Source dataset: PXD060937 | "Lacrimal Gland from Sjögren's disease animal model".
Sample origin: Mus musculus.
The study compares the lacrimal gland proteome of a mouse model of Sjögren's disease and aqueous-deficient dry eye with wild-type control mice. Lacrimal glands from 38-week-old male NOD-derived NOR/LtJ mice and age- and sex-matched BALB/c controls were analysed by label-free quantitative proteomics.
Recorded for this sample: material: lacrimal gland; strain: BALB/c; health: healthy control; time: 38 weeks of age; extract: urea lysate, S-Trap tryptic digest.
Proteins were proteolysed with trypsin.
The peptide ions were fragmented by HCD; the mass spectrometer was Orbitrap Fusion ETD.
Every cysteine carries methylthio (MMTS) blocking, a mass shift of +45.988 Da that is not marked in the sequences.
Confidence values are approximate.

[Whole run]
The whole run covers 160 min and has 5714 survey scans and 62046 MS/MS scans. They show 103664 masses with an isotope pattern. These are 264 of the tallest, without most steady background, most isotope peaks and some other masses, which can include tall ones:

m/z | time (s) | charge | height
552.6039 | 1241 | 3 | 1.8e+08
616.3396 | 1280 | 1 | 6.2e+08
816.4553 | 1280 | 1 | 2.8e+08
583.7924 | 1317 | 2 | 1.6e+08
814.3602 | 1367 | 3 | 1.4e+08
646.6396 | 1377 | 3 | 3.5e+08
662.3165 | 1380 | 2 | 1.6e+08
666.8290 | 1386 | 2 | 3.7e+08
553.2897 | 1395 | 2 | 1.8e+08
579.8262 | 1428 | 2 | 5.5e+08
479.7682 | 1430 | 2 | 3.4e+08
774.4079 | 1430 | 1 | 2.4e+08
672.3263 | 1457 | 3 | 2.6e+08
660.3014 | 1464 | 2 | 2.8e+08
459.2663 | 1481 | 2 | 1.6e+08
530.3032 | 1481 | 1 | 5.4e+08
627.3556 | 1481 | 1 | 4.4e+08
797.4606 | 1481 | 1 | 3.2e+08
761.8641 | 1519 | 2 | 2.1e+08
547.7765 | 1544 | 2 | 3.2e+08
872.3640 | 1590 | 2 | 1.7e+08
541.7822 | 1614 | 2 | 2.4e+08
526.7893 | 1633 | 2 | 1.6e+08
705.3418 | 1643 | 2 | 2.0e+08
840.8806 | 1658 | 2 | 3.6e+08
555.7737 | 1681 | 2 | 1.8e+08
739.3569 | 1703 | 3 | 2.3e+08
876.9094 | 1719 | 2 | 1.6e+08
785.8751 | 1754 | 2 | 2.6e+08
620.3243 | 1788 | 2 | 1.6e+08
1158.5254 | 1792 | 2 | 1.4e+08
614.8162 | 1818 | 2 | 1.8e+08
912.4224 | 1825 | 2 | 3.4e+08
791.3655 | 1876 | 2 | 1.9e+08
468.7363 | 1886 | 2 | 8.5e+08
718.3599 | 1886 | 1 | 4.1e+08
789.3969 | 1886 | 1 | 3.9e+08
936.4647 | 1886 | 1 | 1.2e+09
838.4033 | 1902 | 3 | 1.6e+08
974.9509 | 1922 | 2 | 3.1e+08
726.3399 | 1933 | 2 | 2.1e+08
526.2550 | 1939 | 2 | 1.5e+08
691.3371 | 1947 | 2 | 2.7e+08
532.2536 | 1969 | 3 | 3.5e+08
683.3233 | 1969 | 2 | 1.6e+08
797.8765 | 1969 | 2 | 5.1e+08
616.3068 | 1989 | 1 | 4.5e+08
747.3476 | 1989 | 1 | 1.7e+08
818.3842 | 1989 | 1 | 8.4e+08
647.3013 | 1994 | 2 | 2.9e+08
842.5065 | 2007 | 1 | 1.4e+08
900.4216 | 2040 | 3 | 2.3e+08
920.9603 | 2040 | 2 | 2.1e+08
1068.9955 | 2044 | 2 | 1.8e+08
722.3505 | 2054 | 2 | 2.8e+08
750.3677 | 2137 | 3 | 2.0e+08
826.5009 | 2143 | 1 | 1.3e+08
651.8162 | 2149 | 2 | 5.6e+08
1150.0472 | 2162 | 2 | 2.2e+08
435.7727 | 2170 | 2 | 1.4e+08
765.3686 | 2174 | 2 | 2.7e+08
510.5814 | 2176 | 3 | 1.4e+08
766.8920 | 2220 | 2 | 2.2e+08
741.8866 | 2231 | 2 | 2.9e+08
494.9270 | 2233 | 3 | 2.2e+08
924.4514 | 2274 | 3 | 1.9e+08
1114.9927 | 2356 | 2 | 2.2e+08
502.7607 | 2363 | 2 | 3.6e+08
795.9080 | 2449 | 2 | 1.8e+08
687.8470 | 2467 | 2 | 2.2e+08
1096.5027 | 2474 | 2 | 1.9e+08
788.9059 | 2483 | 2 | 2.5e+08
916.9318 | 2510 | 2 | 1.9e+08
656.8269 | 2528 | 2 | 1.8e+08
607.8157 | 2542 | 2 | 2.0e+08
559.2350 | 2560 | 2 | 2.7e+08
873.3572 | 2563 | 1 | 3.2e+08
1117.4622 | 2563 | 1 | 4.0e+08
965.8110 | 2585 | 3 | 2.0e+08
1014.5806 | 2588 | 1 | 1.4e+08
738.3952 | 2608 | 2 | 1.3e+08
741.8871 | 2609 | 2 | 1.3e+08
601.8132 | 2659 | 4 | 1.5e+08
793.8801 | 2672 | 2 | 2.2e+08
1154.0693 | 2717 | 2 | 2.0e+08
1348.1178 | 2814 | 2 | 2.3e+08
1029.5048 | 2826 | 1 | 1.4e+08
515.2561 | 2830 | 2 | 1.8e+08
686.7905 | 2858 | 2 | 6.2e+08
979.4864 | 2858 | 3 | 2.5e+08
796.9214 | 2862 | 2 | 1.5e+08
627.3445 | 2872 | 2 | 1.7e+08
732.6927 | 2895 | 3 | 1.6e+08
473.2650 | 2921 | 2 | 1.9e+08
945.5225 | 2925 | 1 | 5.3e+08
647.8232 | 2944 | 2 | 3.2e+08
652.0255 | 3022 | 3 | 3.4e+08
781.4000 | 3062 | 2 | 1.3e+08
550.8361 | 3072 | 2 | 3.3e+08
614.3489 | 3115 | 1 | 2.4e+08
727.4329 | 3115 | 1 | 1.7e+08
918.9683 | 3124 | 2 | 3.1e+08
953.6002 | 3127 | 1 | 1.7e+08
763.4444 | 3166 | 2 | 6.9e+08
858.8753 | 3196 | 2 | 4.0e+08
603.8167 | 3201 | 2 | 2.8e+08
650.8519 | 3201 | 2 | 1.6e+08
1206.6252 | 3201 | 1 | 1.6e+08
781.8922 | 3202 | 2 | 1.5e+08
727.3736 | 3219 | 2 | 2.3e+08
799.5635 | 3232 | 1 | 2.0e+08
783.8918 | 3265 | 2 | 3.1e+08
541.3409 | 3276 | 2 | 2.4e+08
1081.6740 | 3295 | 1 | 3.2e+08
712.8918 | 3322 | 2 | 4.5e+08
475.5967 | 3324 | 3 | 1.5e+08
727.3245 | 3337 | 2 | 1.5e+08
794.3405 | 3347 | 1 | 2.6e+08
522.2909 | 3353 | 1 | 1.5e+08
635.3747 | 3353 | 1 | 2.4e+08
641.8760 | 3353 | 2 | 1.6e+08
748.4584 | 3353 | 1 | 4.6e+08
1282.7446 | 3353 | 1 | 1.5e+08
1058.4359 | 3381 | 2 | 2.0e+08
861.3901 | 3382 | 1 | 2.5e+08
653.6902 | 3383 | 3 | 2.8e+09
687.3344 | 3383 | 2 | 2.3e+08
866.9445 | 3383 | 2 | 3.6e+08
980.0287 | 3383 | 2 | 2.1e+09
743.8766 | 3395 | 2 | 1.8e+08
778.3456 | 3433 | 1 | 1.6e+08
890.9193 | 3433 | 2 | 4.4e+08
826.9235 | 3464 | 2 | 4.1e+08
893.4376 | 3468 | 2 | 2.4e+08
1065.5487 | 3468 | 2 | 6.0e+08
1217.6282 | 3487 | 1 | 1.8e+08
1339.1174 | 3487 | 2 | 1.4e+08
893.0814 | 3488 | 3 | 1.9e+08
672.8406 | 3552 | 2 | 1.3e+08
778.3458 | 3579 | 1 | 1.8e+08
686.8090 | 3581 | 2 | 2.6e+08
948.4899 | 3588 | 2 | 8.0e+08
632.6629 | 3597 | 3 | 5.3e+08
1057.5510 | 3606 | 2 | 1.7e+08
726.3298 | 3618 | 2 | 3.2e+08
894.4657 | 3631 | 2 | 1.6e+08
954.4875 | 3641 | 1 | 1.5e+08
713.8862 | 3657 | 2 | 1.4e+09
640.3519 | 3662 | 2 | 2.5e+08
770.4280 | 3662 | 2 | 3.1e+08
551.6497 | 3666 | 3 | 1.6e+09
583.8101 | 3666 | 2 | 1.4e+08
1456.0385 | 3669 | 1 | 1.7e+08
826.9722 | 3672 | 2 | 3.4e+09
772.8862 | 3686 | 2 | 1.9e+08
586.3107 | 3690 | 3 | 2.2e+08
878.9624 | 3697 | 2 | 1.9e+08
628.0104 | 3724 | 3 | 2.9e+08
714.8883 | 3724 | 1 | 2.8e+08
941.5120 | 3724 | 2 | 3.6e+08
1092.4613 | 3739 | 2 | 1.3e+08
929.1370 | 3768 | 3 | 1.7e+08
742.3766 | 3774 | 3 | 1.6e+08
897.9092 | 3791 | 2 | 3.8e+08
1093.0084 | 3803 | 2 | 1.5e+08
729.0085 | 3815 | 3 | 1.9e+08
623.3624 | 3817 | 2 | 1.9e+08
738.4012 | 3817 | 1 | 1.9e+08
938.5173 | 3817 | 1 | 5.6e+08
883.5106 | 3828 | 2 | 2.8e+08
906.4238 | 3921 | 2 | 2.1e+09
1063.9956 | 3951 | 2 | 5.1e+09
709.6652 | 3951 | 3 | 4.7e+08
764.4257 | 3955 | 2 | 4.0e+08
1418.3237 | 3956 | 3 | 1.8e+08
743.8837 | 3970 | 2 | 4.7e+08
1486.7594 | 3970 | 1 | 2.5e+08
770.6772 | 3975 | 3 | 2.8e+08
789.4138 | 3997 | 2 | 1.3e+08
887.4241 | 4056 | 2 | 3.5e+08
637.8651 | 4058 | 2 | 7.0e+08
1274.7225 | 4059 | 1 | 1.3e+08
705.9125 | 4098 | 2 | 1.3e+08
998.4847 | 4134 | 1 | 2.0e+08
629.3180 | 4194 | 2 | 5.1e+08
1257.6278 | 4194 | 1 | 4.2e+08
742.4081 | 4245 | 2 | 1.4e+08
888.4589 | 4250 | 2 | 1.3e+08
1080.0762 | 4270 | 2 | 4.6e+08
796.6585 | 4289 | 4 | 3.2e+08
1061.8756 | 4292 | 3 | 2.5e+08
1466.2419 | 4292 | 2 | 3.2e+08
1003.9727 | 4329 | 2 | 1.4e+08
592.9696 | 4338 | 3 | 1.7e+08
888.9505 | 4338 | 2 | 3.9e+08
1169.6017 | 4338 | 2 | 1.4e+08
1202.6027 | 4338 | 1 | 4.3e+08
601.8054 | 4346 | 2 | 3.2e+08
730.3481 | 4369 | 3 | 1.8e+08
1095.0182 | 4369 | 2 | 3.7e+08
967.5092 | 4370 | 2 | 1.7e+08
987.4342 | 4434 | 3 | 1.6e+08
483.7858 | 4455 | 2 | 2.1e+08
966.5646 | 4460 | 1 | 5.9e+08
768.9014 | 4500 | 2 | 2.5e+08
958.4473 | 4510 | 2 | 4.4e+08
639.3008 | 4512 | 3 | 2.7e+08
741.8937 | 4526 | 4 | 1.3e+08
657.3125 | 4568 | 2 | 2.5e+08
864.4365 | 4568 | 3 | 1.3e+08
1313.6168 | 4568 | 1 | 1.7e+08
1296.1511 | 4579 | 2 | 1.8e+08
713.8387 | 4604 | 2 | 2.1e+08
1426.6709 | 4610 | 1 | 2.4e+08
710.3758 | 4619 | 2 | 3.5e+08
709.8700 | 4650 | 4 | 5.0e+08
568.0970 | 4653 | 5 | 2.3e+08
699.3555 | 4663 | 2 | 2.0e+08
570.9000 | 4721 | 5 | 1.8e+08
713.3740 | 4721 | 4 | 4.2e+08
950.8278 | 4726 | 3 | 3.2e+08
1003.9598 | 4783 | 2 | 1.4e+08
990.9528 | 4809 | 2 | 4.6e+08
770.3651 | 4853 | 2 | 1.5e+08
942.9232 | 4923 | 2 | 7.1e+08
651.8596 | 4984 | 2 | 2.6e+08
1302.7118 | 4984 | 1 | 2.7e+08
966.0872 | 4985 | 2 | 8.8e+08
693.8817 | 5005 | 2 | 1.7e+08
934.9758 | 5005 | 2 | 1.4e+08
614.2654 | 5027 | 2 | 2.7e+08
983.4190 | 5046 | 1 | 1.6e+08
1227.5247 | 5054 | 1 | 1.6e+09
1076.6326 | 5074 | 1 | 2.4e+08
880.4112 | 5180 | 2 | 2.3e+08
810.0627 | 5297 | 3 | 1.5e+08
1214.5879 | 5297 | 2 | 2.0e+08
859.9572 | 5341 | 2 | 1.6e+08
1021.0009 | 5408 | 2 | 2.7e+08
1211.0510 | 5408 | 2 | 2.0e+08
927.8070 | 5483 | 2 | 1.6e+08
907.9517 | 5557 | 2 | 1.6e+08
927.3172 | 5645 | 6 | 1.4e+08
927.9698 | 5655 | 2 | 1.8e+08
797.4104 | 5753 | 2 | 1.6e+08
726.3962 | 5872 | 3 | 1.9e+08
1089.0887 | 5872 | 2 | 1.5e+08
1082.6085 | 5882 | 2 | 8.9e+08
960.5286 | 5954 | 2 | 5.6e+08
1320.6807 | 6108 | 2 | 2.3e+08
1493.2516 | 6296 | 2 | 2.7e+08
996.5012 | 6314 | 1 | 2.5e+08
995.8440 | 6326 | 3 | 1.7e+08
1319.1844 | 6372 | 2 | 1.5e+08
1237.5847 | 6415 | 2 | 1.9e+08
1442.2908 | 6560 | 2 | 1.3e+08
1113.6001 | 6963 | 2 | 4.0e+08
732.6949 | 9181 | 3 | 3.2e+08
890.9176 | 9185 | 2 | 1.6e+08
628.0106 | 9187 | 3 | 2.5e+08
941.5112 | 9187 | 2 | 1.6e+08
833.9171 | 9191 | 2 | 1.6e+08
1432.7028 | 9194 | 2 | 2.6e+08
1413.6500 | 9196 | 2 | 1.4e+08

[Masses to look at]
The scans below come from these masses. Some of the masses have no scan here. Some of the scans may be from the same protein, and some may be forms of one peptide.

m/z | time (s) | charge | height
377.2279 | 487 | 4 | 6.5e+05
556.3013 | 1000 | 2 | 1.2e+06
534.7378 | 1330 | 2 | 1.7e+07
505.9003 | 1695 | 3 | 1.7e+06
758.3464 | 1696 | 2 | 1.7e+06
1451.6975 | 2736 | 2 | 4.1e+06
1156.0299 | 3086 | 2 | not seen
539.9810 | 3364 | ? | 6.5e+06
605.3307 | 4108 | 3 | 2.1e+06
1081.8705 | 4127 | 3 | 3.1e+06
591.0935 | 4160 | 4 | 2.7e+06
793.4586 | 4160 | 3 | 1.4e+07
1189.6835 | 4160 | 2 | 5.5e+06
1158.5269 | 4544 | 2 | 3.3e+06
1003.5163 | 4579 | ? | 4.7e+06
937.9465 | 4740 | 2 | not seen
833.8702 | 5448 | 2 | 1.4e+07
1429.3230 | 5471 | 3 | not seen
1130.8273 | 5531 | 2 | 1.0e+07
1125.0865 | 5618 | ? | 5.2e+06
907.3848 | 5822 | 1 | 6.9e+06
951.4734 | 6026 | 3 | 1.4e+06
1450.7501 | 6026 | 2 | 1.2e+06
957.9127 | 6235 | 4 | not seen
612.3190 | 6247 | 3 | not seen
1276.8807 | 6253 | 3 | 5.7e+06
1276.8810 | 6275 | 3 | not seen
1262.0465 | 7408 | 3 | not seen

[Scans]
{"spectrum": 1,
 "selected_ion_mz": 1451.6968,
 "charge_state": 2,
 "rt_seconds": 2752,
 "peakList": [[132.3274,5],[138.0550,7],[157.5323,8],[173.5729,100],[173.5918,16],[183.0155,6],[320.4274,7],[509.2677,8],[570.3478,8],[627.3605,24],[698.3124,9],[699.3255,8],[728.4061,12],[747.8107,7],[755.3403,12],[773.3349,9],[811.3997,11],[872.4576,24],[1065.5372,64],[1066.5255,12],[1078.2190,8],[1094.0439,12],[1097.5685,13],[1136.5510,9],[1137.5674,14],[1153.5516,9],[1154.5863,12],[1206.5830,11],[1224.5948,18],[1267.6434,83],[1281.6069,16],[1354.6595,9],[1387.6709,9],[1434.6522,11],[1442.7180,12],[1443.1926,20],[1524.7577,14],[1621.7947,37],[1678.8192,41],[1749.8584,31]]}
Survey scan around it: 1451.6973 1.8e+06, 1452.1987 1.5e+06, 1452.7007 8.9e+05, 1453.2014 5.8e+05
Proposed peptide: GPTGSAGTSGPP(ox)GLAGPP(ox)GSP(ox)GPQGSTGPQGIR
Certainty: outside chance, 35%
Explained peaks: 1267.6434 = y13; 1065.5372 = y23 2+; 1678.8192 = y18; 1621.7947 = y17; 1749.8584 = y19; 627.3605 = y6; 872.4576 = y9; 1443.1926 = p-NH3 2+; 1224.5948 = b15; 1281.6069 = b16; 1524.7577 = y16; 1137.5674 = y25 2+; 1097.5685 = y11; 1154.5863 = y12; 755.3403 = b10-H2O; 728.4061 = y7; 1094.0439 = y24 2+; 1442.7180 = p-H2O 2+; 811.3997 = y17 2+; 1206.5830 = b15-H2O; 1354.6595 = y14; 1153.5516 = b14; 773.3349 = b10; 698.3124 = b9-H2O

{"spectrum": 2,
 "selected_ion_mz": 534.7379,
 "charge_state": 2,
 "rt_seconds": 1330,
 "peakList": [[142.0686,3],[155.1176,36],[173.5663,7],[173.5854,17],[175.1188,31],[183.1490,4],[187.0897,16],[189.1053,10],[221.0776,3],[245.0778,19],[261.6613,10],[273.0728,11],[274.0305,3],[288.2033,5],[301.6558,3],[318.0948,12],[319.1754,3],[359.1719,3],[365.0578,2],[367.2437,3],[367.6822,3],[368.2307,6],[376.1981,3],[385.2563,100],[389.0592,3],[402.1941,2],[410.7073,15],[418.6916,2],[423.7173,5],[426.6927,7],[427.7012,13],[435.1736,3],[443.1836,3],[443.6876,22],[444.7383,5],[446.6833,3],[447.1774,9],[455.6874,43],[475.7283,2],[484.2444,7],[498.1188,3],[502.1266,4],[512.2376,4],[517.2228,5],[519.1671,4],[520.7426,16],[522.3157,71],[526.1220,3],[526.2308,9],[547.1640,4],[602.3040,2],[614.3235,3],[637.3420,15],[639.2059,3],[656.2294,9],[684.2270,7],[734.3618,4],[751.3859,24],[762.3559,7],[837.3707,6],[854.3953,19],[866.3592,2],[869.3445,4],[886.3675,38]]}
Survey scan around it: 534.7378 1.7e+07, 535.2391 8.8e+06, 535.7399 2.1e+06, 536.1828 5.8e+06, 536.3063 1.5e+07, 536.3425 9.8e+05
Proposed peptide: unidentified

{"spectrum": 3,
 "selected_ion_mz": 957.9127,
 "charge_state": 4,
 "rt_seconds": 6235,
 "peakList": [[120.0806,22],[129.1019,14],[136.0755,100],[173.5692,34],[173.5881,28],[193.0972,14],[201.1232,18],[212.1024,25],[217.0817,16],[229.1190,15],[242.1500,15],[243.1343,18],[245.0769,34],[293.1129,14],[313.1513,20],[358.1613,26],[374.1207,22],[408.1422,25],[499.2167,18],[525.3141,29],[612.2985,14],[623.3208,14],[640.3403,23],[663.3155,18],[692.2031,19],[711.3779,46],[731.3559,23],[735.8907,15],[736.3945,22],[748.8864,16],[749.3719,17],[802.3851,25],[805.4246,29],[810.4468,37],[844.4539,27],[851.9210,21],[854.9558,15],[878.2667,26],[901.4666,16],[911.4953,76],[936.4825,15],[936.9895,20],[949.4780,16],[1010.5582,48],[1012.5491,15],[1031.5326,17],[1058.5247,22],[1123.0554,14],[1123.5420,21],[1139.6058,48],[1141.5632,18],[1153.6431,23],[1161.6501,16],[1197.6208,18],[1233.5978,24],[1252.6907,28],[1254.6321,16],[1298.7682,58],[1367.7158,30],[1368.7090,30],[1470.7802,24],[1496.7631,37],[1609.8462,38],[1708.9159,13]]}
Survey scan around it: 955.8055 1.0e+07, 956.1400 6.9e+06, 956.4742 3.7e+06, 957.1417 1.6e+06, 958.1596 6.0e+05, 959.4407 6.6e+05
Proposed peptide: DCDPNTGEIDEEGYEDEYVLEDLEVTVADHIQK
Certainty: secure, 99%
Explained peaks: 136.0755 = imm(Y); 911.4953 = y8; 1010.5582 = y9; 1139.6058 = y10; 711.3779 = y6; 1609.8462 = y14; 1496.7631 = y13; 810.4468 = y7; 245.0769 = int DE; 1368.7090 = y12 M+1; 1367.7158 = y12; 805.4246 = y14 2+; 525.3141 = y4; 1252.6907 = y11; 358.1613 = int EID; 878.2667 = b8; 408.1422 = int YED; 212.1024 = int PN; 640.3403 = y5; 1058.5247 = y18 2+; 374.1207 = int DEE; 313.1513 = int PNT; 936.9895 = y16 2+ M+1; 692.2031 = b6; 499.2167 = int PNTGE; 243.1343 = int EI; 201.1232 = int VT; 748.8864 = y13 2+; 217.0817 = int DE-CO; 242.1500 = int IQ; 854.9558 = y15 2+; 229.1190 = int ID; 936.4825 = y16 2+; 293.1129 = int YE; 1123.0554 = y19 2+; 623.3208 = y5-NH3; 612.2985 = int PNTGEI; 129.1019 = y1-H2O; 1708.9159 = y15

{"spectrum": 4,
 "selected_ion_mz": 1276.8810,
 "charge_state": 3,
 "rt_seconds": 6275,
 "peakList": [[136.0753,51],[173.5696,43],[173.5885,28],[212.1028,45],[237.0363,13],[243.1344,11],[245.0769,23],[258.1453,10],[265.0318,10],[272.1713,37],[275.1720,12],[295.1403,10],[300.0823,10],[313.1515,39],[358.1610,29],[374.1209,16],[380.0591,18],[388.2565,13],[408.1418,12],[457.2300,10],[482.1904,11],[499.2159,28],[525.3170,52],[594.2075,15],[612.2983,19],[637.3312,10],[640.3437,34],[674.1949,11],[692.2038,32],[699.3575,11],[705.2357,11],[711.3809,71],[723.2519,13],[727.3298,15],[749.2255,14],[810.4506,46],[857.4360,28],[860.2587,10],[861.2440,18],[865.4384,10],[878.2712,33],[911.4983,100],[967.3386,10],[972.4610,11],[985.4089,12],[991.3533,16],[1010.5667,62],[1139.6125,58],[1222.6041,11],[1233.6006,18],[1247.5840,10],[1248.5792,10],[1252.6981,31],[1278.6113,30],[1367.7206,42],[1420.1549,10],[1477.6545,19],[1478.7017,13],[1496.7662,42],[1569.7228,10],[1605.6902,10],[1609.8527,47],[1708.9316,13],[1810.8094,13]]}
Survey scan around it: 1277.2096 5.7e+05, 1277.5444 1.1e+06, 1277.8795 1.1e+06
Same neutral mass as scan 3, in a different charge state. The peaks in common include that scan's y8, y9, y10, y11, y12, y13, y14 and y15.
Proposed peptide: DCDPNTGEIDEEGYEDEYVLEDLEVTVADHIQK
Certainty: secure, 99%
Explained peaks: 911.4983 = y8; 711.3809 = y6; 1010.5667 = y9; 1139.6125 = y10; 525.3170 = y4; 136.0753 = imm(Y); 1609.8527 = y14; 810.4506 = y7; 212.1028 = int PN; 1367.7206 = y12; 1496.7662 = y13; 313.1515 = int PNT; 640.3437 = y5; 878.2712 = b8; 692.2038 = b6; 1252.6981 = y11; 358.1610 = int EID; 499.2159 = int PNTGE; 245.0769 = int DE; 612.2983 = int PNTGEI; 380.0591 = b3; 861.2440 = b8-NH3; 991.3533 = b9; 374.1209 = int DEE; 749.2255 = b7; 1708.9316 = y15; 237.0363 = a2; 388.2565 = y3; 275.1720 = y2; 408.1418 = int YED; 243.1344 = int EI; 674.1949 = b6-H2O; 457.2300 = int VLED; 265.0318 = b2; 860.2587 = b8-H2O; 295.1403 = int PNT-H2O; 258.1453 = y2-NH3

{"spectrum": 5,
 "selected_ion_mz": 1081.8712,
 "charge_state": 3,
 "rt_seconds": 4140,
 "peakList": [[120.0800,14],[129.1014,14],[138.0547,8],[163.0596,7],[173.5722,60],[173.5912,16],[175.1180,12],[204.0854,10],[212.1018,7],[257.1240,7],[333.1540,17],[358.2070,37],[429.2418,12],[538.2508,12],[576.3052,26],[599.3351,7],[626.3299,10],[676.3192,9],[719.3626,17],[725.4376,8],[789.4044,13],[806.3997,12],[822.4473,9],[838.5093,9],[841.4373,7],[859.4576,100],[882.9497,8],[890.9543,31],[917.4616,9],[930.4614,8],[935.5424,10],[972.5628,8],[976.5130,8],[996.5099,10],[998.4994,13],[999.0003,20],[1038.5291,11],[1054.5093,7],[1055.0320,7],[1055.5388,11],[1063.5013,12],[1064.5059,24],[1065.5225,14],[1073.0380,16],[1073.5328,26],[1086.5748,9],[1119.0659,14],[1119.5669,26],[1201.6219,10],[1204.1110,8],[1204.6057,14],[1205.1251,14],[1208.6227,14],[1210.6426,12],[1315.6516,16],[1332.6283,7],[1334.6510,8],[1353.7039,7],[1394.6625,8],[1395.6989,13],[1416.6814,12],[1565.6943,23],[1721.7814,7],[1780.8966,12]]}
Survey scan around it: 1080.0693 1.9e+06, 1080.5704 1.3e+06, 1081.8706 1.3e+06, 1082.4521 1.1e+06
Proposed peptide: FGQAATMEGIGAIGGTPPAFNRPAPGAEFAPNK at M+1
Certainty: probable, 85%
Explained peaks: 358.2070 = y3; 890.9543 = y17 2+; 576.3052 = y5; 1073.5328 = b22 2+ M+1; 1119.5669 = y23 2+ M+1; 1064.5059 = b22-NH3 2+; 999.0003 = y20 2+ M+1; 333.1540 = b3; 1073.0380 = b22 2+; 120.0800 = imm(F); 1204.6057 = y25 2+ M+1; 1119.0659 = y23 2+; 129.1014 = y1-H2O; 998.4994 = y20 2+; 1780.8966 = y17; 429.2418 = y4; 1055.5388 = y21 2+ M+1; 1204.1110 = y25 2+; 930.4614 = y9; 257.1240 = int GQA; 1055.0320 = y21 2+

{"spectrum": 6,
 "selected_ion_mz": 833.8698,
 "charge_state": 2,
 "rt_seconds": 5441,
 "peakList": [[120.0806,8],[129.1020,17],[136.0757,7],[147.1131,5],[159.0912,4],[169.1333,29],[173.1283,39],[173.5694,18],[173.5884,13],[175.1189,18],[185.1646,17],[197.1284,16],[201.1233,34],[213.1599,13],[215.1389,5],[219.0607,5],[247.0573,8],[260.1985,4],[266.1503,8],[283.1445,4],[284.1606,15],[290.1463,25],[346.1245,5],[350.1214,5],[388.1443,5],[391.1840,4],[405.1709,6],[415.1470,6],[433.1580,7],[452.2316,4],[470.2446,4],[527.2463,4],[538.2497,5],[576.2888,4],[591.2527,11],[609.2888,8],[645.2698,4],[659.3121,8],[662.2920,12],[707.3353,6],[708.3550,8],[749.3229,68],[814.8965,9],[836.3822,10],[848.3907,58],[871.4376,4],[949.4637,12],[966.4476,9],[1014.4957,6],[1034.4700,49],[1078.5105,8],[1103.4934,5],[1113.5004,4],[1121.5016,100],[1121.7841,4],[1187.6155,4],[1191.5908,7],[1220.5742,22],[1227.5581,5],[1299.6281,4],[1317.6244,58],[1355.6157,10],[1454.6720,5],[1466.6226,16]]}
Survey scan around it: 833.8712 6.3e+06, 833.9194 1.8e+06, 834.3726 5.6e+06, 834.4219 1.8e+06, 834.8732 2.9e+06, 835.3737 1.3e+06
Proposed peptide: SLCPVSWVSAWDDR
Certainty: secure, 99%
Explained peaks: 1121.5016 = y9; 749.3229 = y6; 848.3907 = y7; 1317.6244 = y11; 1034.4700 = y8; 173.1283 = a2; 201.1233 = b2; 169.1333 = int PV-CO; 290.1463 = y2; 1220.5742 = y10; 175.1189 = y1; 197.1284 = int PV; 1466.6226 = y12; 284.1606 = int PVS; 662.2920 = y5; 591.2527 = y4; 659.3121 = y11 2+; 266.1503 = int PVS-H2O; 247.0573 = int CP; 433.1580 = int CPVS; 405.1709 = y3; 388.1443 = y3-NH3; 219.0607 = int CP-CO; 1103.4934 = y9-H2O; 350.1214 = b3; 346.1245 = int CPV; 159.0912 = imm(W); 645.2698 = y5-NH3
Probable second peptide in the scan: VLVGANFEEVAFDEK, 2+, precursor 833.92. Ions: 147.1131 = y1; 213.1599 = b2; 391.1840 = y3; 538.2497 = y4; 609.2888 = y5; 708.3550 = y6; 966.4476 = y8; 1227.5581 = y10; 1355.6157 = y12; 1454.6720 = y13

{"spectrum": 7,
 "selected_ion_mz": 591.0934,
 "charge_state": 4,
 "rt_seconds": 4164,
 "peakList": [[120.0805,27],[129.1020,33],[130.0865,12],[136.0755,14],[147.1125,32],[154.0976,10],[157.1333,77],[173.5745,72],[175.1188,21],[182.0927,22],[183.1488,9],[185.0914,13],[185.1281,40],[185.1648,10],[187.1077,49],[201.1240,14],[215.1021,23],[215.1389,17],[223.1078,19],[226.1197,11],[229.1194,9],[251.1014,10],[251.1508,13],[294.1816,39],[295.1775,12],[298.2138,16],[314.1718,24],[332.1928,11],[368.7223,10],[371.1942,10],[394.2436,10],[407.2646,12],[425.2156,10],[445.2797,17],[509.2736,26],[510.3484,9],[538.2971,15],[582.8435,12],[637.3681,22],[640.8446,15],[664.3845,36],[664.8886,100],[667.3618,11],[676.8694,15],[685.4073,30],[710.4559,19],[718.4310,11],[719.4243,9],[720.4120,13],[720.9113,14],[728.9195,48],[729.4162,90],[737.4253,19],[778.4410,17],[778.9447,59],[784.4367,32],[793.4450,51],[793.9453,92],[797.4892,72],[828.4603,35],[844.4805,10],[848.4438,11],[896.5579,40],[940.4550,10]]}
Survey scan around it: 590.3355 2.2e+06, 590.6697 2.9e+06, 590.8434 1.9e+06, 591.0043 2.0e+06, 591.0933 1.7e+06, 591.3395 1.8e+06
Proposed peptide: (pyro)-QAIVDKVPSVSSSALVSSLHLLK
Certainty: probable, 90%
Explained peaks: 797.4892 = y7; 896.5579 = y8; 129.1020 = y1-H2O; 147.1125 = y1; 710.4559 = y6; 737.4253 = b7; 676.8694 = b14 2+; 720.9113 = y14 2+; 130.0865 = y1-NH3; 510.3484 = y4

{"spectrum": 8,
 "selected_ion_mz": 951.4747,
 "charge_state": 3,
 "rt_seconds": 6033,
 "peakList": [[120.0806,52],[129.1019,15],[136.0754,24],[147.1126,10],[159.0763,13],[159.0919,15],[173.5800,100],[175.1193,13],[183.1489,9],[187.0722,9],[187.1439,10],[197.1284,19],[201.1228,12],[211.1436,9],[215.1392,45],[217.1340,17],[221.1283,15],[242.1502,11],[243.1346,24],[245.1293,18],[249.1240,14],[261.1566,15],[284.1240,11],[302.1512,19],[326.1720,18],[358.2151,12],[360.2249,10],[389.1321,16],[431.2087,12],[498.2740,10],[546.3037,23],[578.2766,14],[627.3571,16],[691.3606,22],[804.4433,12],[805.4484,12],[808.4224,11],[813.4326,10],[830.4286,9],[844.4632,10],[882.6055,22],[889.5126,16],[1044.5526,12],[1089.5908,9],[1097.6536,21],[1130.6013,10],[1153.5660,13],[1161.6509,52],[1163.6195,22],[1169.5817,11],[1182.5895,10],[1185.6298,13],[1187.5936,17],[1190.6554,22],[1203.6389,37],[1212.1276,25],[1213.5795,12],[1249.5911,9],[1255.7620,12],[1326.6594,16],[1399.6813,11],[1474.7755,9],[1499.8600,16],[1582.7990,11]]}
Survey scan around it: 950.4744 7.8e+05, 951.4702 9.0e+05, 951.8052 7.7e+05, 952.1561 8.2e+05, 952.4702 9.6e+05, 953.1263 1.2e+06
Proposed peptide: EITFENGEELTEEGLPFLILFHM(ox)K
Certainty: probable, 90%
Explained peaks: 1161.6509 = y9; 120.0806 = imm(F); 215.1392 = a2; 243.1346 = b2; 691.3606 = y5; 1097.6536 = y9-CH4SO; 326.1720 = b3-H2O; 129.1019 = y1-H2O; 578.2766 = y4; 358.2151 = int LPF; 431.2087 = y3; 804.4433 = y6; 147.1126 = y1

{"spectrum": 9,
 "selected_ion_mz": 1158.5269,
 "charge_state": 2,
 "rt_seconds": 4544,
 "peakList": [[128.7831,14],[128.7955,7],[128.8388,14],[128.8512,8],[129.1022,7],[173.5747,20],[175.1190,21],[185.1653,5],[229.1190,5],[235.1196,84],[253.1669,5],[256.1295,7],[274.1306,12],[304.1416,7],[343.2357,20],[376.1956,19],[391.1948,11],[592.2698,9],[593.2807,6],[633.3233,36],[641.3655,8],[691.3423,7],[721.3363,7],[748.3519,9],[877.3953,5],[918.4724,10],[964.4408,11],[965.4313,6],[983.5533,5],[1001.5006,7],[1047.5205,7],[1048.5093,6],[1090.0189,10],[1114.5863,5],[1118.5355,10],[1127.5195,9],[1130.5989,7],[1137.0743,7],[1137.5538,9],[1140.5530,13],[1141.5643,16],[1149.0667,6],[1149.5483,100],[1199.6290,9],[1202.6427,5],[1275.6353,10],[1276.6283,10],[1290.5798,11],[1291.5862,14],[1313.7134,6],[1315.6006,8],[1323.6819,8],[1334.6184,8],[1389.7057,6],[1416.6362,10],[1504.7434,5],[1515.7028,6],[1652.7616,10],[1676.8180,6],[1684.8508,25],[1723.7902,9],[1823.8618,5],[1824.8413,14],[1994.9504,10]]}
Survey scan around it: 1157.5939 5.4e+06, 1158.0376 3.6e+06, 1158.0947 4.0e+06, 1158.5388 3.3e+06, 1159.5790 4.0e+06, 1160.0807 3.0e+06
Proposed peptide: HPSAVTACN(deam)LDLENLVTDSNR
Certainty: uncertain, 50%
Alternative assignments: HPSAVTACNLDLEN(deam)LVTDSNR, outside chance, 5%
The doubt is over which residue is modified.
Explained peaks (best match): 1149.5483 = p-H2O 2+; 235.1196 = b2; 175.1190 = y1; 376.1956 = y3; 1824.8413 = y16; 1090.0189 = y20 2+; 1652.7616 = y14; 1276.6283 = y11 M+1; 1994.9504 = y18; 918.4724 = y8; 1275.6353 = y11; 1723.7902 = y15; 592.2698 = y5; 691.3423 = y6; 304.1416 = b3-H2O; 1047.5205 = y9; 229.1190 = int N(deam)L

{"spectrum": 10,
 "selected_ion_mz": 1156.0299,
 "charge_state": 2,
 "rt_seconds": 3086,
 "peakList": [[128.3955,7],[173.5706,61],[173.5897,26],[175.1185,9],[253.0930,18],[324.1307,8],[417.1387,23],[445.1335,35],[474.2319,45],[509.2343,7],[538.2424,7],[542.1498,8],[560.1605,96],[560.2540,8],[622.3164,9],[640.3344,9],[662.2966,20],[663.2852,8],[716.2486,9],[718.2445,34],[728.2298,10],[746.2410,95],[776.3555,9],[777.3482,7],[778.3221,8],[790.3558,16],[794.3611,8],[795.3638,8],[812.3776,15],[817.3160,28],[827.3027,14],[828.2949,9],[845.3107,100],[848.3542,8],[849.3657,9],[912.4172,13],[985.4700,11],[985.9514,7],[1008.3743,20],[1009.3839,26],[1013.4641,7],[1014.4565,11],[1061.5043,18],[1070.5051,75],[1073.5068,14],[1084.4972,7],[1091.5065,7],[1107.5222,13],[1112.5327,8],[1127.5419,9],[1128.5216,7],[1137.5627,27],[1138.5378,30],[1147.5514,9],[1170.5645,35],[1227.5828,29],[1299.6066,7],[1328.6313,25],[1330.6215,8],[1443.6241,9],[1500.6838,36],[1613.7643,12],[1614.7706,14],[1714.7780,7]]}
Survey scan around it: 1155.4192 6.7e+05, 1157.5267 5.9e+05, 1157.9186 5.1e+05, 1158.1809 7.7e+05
Proposed peptide: GNP(ox)GPTGTIGDTGPP(ox)GLQGMP(ox)GER
Certainty: favoured, 70%
Explained peaks: 1070.5051 = y22 2+; 474.2319 = y4; 1500.6838 = y15; 1170.5645 = y11; 1227.5828 = y12; 1328.6313 = y13; 662.2966 = y6; 1061.5043 = y22-H2O 2+; 790.3558 = y7; 1073.5068 = y10; 1614.7706 = y16 M+1; 1613.7643 = y16; 985.4700 = y20 2+; 1127.5419 = y23 2+; 175.1185 = y1; 324.1307 = b4-H2O; 795.3638 = b9-NH3 M+1; 794.3611 = b9-NH3; 1084.4972 = b12

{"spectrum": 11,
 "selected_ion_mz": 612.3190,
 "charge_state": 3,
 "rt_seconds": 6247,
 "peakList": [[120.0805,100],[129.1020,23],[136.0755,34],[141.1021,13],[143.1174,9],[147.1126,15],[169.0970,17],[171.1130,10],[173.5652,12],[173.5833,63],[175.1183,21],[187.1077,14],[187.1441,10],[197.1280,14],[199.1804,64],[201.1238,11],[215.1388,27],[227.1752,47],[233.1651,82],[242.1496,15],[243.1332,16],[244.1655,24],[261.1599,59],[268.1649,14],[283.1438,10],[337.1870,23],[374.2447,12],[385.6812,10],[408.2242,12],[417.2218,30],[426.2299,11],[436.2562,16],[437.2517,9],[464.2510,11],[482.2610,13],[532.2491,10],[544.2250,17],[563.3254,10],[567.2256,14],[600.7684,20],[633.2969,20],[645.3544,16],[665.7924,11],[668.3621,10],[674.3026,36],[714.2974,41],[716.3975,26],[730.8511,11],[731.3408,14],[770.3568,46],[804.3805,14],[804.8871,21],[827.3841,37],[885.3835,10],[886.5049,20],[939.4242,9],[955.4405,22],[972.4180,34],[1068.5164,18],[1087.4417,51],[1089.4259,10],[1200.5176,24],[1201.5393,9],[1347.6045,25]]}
Proposed peptide: ELAPAVSVLQLFCSSPK
Certainty: secure, 99%
Explained peaks: 120.0805 = imm(F); 714.2974 = y6; 827.3841 = y7; 215.1388 = a2; 244.1655 = y2; 129.1020 = y1-H2O; 955.4405 = y8; 1068.5164 = y9; 243.1332 = b2; 147.1126 = y1; 268.1649 = int PAV; 567.2256 = y5; 482.2610 = b5; 464.2510 = b5-H2O; 668.3621 = b7; 563.3254 = b6-H2O

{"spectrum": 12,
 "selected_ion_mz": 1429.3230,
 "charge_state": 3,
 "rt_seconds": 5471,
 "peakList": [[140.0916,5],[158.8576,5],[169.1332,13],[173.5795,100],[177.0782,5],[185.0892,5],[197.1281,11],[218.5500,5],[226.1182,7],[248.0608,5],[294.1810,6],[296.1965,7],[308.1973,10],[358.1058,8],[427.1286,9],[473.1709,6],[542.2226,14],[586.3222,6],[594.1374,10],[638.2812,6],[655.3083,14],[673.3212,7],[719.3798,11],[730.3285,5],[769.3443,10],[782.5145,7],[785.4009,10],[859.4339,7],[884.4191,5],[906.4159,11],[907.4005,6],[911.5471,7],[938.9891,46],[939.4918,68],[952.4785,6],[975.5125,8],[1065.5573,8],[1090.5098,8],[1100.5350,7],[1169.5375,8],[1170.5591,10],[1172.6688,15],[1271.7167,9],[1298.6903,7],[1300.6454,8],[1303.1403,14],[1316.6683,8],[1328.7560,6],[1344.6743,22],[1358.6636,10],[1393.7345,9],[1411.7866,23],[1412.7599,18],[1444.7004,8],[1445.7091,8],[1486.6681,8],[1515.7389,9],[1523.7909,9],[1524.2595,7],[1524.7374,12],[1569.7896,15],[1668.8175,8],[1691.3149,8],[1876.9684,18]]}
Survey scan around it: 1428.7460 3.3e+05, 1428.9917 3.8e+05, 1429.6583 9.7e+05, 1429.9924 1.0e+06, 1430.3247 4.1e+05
Proposed peptide: EMDSCPVVGEFPSQNDINLSEAPPLPQPEVIHNMTEFK at M+1
Certainty: uncertain, 55%
Explained peaks: 939.4918 = y16 2+ M+1; 938.9891 = y16 2+; 1344.6743 = y11; 1876.9684 = y16; 1569.7896 = y13; 542.2226 = int PSQND; 655.3083 = y5; 906.4159 = y7; 785.4009 = y13 2+; 1358.6636 = y24-NH3 2+; 594.1374 = b5-H2O; 308.1973 = int PPL; 769.3443 = y6; 358.1058 = b3-H2O; 1100.5350 = y9-H2O; 296.1965 = int PVV; 638.2812 = y5-NH3; 294.1810 = y2

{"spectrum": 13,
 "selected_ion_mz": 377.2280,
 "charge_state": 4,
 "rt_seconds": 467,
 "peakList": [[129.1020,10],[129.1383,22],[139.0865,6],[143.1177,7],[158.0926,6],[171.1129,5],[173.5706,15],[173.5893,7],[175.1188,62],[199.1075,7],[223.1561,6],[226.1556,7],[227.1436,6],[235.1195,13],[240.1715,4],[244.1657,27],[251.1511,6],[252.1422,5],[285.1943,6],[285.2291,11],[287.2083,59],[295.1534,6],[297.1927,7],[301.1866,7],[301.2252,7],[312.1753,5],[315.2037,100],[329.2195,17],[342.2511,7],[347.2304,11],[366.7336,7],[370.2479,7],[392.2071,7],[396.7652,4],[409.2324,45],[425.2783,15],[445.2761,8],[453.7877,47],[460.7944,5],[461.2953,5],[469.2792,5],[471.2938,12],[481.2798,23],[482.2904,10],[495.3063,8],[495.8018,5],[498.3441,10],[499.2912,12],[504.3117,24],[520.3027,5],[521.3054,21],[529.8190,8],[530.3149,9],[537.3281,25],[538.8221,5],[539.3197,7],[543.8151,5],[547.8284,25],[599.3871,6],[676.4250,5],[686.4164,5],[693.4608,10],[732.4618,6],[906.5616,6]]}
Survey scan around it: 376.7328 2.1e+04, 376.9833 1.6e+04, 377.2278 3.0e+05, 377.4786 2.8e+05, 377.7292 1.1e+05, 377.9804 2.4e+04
Proposed peptide: unknown

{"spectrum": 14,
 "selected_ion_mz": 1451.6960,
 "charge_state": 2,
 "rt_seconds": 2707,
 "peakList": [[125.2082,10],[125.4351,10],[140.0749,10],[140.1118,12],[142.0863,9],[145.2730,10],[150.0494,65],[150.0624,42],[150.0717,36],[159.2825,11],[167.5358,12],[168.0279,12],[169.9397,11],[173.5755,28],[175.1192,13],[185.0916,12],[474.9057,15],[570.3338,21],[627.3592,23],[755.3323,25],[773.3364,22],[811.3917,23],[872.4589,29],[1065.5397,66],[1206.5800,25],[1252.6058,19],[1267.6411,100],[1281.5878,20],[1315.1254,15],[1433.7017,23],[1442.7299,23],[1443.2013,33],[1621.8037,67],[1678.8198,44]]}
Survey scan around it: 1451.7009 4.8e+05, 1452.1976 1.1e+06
Proposed peptide: GPTGSAGTSGPP(ox)GLAGPP(ox)GSP(ox)GPQGSTGPQGIR
Certainty: outside chance, 30%
Explained peaks: 1267.6411 = y13; 1621.8037 = y17; 1065.5397 = y23 2+; 1678.8198 = y18; 1443.2013 = p-NH3 2+; 872.4589 = y9; 755.3323 = b10-H2O; 1206.5800 = b15-H2O; 627.3592 = y6; 811.3917 = y17 2+; 773.3364 = b10; 570.3338 = y5; 1281.5878 = b16; 1315.1254 = y30-H2O 2+; 175.1192 = y1

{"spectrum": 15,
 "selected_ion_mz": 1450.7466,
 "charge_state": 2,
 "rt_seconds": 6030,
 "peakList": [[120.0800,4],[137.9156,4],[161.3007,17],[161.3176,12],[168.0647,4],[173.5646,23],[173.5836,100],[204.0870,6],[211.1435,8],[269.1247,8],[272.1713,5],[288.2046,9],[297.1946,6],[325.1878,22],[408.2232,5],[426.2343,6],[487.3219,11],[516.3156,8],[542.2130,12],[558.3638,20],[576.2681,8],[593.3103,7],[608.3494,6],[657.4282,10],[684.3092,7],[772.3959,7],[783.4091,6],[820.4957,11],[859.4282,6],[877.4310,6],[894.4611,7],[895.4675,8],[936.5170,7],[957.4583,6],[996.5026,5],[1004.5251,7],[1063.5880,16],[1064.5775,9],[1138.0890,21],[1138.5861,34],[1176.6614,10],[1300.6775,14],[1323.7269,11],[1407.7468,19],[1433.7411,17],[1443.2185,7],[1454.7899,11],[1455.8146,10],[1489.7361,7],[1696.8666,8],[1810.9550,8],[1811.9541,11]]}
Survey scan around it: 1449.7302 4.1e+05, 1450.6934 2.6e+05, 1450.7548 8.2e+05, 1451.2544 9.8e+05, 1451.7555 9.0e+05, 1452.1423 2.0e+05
Proposed peptide: ISTPLNPGNPVNNQMFIQDYVANLLK
Certainty: probable, 90%
Explained peaks: 1138.5861 = y20 2+ M+1; 325.1878 = int PLN; 1138.0890 = y20 2+; 558.3638 = y5; 1063.5880 = y9; 1300.6775 = b13-H2O; 820.4957 = y7; 1323.7269 = y11; 487.3219 = y4; 1454.7899 = y12; 1176.6614 = y10; 657.4282 = y6; 269.1247 = int NPG; 895.4675 = b9 M+1; 1696.8666 = y14; 894.4611 = b9; 684.3092 = int PVNNQM; 783.4091 = y13-NH3 2+; 426.2343 = int TPLN; 608.3494 = b6-H2O; 877.4310 = b9-NH3; 120.0800 = imm(F)

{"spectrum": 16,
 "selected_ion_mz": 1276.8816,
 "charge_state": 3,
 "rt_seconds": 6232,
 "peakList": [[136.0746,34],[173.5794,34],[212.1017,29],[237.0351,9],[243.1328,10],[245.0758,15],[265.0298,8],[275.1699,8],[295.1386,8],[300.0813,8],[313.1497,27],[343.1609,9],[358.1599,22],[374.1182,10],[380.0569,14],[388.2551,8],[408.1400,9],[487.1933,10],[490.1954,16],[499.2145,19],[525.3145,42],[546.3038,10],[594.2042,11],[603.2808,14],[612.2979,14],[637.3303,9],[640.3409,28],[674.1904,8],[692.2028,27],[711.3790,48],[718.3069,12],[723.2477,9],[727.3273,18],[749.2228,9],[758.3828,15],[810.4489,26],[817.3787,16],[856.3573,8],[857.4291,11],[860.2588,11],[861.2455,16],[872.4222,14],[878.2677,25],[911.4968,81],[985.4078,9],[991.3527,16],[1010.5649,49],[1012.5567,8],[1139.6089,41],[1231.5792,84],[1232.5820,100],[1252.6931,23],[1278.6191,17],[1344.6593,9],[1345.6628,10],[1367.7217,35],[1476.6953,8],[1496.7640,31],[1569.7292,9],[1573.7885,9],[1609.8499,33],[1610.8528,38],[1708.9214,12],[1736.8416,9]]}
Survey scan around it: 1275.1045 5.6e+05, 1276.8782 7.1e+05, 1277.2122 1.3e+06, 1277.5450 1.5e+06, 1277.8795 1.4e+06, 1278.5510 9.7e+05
Same neutral mass as scan 3, at another charge and at about the same time. The peaks in common include scan 3's y8, y9, y10, y11, y12, y13, y14 and y15.
Proposed peptide: DCDPNTGEIDEEGYEDEYVLEDLEVTVADHIQK
Certainty: secure, 99%
Explained peaks: 911.4968 = y8; 1010.5649 = y9; 711.3790 = y6; 525.3145 = y4; 1139.6089 = y10; 1610.8528 = y14 M+1; 1367.7217 = y12; 136.0746 = imm(Y); 1609.8499 = y14; 1496.7640 = y13; 212.1017 = int PN; 640.3409 = y5; 313.1497 = int PNT; 692.2028 = b6; 810.4489 = y7; 878.2677 = b8; 1252.6931 = y11; 358.1599 = int EID; 499.2145 = int PNTGE; 991.3527 = b9; 861.2455 = b8-NH3; 245.0758 = int DE; 380.0569 = b3; 612.2979 = int PNTGEI; 1708.9214 = y15; 860.2588 = b8-H2O; 243.1328 = int EI; 374.1182 = int DEE; 408.1400 = int YED; 237.0351 = a2; 749.2228 = b7; 295.1386 = int PNT-H2O; 674.1904 = b6-H2O; 388.2551 = y3; 275.1699 = y2; 265.0298 = b2

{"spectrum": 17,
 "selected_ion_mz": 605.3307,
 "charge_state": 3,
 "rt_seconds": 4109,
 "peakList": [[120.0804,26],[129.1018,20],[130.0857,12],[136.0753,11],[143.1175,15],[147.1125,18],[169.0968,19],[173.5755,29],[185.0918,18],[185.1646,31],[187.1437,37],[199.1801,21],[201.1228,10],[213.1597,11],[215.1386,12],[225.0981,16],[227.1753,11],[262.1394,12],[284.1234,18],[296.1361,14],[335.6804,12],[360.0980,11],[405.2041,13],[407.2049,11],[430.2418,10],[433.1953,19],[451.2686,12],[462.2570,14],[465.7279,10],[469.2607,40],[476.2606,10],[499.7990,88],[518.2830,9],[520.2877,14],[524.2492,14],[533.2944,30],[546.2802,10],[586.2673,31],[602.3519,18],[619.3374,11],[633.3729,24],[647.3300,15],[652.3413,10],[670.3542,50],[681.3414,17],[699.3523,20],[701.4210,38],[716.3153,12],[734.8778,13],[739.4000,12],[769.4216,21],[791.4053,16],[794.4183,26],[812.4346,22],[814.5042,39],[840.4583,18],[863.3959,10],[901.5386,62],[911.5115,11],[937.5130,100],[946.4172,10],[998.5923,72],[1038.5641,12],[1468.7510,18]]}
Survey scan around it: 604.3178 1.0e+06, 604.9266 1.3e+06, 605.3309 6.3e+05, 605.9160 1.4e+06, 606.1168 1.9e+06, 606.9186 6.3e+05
Proposed peptide: TQFGPVEGPLVRGSELK
Certainty: uncertain, 45%
Explained peaks: 499.7990 = y9 2+; 998.5923 = y9; 901.5386 = y8; 533.2944 = y5; 120.0804 = imm(F); 633.3729 = y12-H2O 2+; 129.1018 = y1-H2O; 147.1125 = y1; 284.1234 = int EGP; 451.2686 = y8 2+; 130.0857 = y1-NH3; 476.2606 = y4

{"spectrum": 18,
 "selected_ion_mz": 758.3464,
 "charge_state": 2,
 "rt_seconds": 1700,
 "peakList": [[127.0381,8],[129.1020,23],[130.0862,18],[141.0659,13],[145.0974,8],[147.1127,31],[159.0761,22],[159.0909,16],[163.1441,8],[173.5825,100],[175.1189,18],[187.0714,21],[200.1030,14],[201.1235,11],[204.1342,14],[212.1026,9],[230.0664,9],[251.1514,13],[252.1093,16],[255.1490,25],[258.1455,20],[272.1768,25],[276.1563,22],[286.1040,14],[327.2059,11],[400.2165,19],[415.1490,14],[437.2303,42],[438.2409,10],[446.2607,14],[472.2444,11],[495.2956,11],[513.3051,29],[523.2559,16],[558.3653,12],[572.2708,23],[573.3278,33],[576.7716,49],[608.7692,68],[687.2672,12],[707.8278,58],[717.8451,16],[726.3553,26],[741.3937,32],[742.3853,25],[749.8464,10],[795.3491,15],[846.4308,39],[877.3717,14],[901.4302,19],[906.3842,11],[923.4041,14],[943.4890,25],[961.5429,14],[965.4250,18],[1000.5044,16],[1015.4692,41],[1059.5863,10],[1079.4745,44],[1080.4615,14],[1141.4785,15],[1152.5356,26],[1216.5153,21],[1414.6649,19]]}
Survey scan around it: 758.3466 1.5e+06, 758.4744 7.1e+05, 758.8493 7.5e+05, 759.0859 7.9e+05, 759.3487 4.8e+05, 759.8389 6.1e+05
Proposed peptide: WLHNEDQM(ox)AVEK
Certainty: secure, 99%
Explained peaks: 608.7692 = y10 2+; 576.7716 = y10-CH4SO 2+; 1079.4745 = y9; 437.2303 = b3; 1015.4692 = y9-CH4SO; 147.1127 = y1; 726.3553 = p-CH4SO 2+; 1152.5356 = y10-CH4SO; 272.1768 = a2; 129.1020 = y1-H2O; 276.1563 = y2; 1216.5153 = y10; 258.1455 = y2-H2O; 901.4302 = y8-CH4SO; 965.4250 = y8; 130.0862 = y1-NH3; 159.0909 = imm(W); 1141.4785 = b9; 795.3491 = b6; 923.4041 = b7; 446.2607 = y4; 906.3842 = b7-NH3; 749.8464 = p-NH3 2+

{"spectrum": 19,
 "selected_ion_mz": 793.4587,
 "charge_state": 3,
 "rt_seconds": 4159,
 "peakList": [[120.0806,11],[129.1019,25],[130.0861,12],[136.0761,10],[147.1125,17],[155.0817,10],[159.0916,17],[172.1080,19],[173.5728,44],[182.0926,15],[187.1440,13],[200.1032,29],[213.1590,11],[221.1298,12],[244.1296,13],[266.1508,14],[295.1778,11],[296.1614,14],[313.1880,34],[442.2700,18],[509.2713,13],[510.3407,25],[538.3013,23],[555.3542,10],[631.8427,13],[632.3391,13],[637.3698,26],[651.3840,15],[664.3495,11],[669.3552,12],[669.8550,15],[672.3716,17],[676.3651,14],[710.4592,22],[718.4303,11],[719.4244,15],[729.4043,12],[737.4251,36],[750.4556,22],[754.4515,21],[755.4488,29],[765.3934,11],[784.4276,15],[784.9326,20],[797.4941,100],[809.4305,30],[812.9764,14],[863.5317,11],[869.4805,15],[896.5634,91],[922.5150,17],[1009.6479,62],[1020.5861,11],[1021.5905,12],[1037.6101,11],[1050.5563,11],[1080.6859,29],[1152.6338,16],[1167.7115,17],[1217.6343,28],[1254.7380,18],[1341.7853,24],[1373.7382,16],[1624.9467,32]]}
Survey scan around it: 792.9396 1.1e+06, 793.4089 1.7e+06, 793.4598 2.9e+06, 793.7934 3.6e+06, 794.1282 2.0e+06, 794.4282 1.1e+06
Relative to scan 7, the neutral mass is about 17.01 Da heavier. Shared peaks include scan 7's y1, y4, y6, y7 and y8. Moved by the same mass: scan 7's b7 to 754.4515.
Proposed peptide: QAIVDKVPSVSSSALVSSLHLLK
Certainty: secure, 99%
Explained peaks: 797.4941 = y7; 896.5634 = y8; 1009.6479 = y9; 737.4251 = b7-NH3; 313.1880 = b3; 1624.9467 = y16; 200.1032 = b2; 755.4488 = y15-H2O 2+; 1080.6859 = y10; 637.3698 = b6-H2O; 510.3407 = y4; 129.1019 = y1-H2O; 1341.7853 = y13; 710.4592 = y6; 754.4515 = b7; 172.1080 = a2; 1254.7380 = y12; 442.2700 = int VDKV; 1167.7115 = y11; 147.1125 = y1; 869.4805 = b18-H2O 2+; 182.0926 = b2-H2O; 812.9764 = y16 2+; 296.1614 = b3-NH3; 676.3651 = b14-H2O 2+; 244.1296 = int DK; 187.1440 = y3 2+; 509.2713 = b5-H2O; 130.0861 = y1-NH3; 1021.5905 = b10-NH3 M+1; 295.1778 = b3-H2O; 1020.5861 = b10-NH3; 1037.6101 = b10

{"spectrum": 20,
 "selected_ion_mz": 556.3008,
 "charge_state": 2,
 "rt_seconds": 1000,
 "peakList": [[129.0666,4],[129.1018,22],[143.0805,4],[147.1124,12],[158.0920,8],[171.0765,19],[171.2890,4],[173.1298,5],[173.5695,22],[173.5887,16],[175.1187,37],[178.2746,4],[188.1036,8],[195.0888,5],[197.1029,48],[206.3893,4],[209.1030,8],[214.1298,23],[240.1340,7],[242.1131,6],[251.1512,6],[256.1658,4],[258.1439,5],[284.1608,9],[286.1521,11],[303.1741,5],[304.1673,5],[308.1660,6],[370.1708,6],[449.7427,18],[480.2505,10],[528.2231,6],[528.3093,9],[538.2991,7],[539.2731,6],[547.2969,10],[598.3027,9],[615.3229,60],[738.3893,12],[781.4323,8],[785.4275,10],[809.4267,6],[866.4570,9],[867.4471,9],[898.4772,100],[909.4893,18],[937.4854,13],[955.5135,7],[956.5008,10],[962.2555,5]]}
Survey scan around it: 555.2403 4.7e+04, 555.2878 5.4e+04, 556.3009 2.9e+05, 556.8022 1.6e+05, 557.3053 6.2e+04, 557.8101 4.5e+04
Proposed peptide: RGGAPVDVNAR
Certainty: outside chance, 25%
Alternative assignments: AAAASPPSRQR, outside chance, 5%
Another sequence also explains some of the peaks.
Explained peaks (best match): 898.4772 = y9; 197.1029 = b2-NH3; 175.1187 = y1; 214.1298 = b2; 449.7427 = y9 2+; 909.4893 = a10; 937.4854 = b10; 547.2969 = p-H2O 2+; 866.4570 = b9; 158.0920 = y1-NH3; 955.5135 = y10; 129.0666 = int GA

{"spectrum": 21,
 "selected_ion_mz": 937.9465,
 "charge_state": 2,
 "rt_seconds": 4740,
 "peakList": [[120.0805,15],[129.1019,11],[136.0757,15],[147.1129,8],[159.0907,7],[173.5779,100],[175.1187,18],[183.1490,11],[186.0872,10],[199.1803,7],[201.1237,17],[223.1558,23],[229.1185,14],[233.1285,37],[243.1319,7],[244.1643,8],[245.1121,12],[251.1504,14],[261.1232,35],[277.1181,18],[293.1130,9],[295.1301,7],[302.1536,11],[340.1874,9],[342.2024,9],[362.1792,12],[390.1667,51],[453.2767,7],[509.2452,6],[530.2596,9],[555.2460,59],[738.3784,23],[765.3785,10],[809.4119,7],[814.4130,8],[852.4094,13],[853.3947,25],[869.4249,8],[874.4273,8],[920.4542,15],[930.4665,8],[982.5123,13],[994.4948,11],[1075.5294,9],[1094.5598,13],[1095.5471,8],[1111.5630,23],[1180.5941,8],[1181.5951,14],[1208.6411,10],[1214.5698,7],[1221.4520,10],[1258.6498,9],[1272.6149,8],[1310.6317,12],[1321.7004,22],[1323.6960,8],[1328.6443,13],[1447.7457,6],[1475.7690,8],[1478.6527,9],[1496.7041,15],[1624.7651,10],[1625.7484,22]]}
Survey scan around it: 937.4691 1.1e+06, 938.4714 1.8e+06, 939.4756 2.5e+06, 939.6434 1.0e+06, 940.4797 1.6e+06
Proposed peptide: HIEWESVLTNTAGCLR
Certainty: probable, 90%
Explained peaks: 223.1558 = a2; 175.1187 = y1; 251.1504 = b2; 362.1792 = b3-H2O; 1310.6317 = b11; 994.4948 = b8; 1624.7651 = y14; 1075.5294 = y10-H2O; 1478.6527 = y13-NH3; 1095.5471 = b9; 1180.5941 = y11; 869.4249 = y15 2+; 159.0907 = imm(W)

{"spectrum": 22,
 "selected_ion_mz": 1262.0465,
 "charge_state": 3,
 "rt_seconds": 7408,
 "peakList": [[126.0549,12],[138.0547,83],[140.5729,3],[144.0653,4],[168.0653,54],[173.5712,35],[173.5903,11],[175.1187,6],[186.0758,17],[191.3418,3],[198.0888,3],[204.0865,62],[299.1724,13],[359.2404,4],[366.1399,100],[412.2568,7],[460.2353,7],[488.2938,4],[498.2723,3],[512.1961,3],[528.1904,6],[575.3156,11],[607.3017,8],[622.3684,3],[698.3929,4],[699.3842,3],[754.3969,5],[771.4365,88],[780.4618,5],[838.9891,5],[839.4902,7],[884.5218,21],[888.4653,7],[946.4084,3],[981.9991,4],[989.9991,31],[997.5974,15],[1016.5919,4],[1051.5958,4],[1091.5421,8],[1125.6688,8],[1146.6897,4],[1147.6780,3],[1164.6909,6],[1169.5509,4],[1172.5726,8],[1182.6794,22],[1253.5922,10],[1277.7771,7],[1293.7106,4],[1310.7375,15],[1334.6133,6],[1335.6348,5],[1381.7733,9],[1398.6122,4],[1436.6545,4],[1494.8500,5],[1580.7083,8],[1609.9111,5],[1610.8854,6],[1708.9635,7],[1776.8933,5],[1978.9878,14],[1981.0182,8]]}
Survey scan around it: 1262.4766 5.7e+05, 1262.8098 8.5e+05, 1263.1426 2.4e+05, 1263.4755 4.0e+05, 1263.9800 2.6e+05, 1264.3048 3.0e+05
Proposed peptide: QGLLPTGLGLTLLEAQAATGGLVDLAQGQLLPVSEALR
Certainty: secure, 99%
Explained peaks: 771.4365 = y7; 1182.6794 = y11; 884.5218 = y8; 997.5974 = y9; 1310.7375 = y12; 299.1724 = b3; 575.3156 = y5; 1381.7733 = y13; 1125.6688 = y10; 1708.9635 = y16; 412.2568 = b4; 1277.7771 = b13; 1164.6909 = b12; 175.1187 = y1; 780.4618 = b8; 754.3969 = y7-NH3; 1609.9111 = y15; 1494.8500 = y14; 1051.5958 = b11; 1293.7106 = y12-NH3; 359.2404 = y3; 1146.6897 = b12-H2O; 1147.6780 = b12-NH3

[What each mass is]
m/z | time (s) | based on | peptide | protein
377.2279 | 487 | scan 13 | no label | -
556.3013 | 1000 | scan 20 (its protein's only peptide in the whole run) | RGGAPVDVNAR (only a guess) | Sowaha, if the peptide is right (rests on one peptide)
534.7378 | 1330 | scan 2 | no label | -
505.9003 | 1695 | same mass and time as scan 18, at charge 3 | WLHNEDQM(ox)AVEK | Taldo1
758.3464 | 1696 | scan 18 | WLHNEDQM(ox)AVEK | Taldo1
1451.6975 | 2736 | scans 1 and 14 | GPTGSAGTSGPP(ox)GLAGPP(ox)GSP(ox)GPQGSTGPQGIR (only a guess) | Col5a2, if the peptide is right
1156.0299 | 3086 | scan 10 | GNP(ox)GPTGTIGDTGPP(ox)GLQGMP(ox)GER (uncertain) | Col5a2, if the peptide is right
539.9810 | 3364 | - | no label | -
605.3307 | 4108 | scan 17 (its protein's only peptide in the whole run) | TQFGPVEGPLVRGSELK (only a guess) | Prdm10, if the peptide is right (rests on one peptide)
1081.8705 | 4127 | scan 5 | FGQAATMEGIGAIGGTPPAFNRPAPGAEFAPNK at M+1 | Nono
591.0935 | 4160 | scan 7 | (pyro)-QAIVDKVPSVSSSALVSSLHLLK | Copg1
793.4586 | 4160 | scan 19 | QAIVDKVPSVSSSALVSSLHLLK | Copg1
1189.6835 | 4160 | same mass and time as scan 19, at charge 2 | QAIVDKVPSVSSSALVSSLHLLK | Copg1
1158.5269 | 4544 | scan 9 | HPSAVTACN(deam)LDLENLVTDSNR (uncertain) | Copg1, if the peptide is right
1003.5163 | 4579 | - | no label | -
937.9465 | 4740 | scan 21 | HIEWESVLTNTAGCLR | Ctnnd1
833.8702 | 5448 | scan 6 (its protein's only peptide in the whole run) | SLCPVSWVSAWDDR | Cox6b1 (rests on one peptide)
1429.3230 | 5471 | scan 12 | EMDSCPVVGEFPSQNDINLSEAPPLPQPEVIHNMTEFK at M+1 (uncertain) | Ide, if the peptide is right
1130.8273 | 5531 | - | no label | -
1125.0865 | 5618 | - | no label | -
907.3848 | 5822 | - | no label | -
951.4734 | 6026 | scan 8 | EITFENGEELTEEGLPFLILFHM(ox)K | Erp44
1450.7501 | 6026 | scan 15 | ISTPLNPGNPVNNQMFIQDYVANLLK | Xpo1
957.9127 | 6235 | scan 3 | DCDPNTGEIDEEGYEDEYVLEDLEVTVADHIQK | Copg1
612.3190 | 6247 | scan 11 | ELAPAVSVLQLFCSSPK | Copg1 (or a close relative)
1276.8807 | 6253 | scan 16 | DCDPNTGEIDEEGYEDEYVLEDLEVTVADHIQK | Copg1
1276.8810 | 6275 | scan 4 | DCDPNTGEIDEEGYEDEYVLEDLEVTVADHIQK | Copg1
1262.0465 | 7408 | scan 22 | QGLLPTGLGLTLLEAQAATGGLVDLAQGQLLPVSEALR | Eppk1

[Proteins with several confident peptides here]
- Scans 3, 4, 7, 11, 16 and 19: 3 peptides of Coatomer subunit gamma-1 (Copg1, Q9QZE5). These scans cover residues 146-168, 284-300 and 734-766 of its 874 residues. 1 of the peptides could also come from a close relative. Scan 9 may belong here too.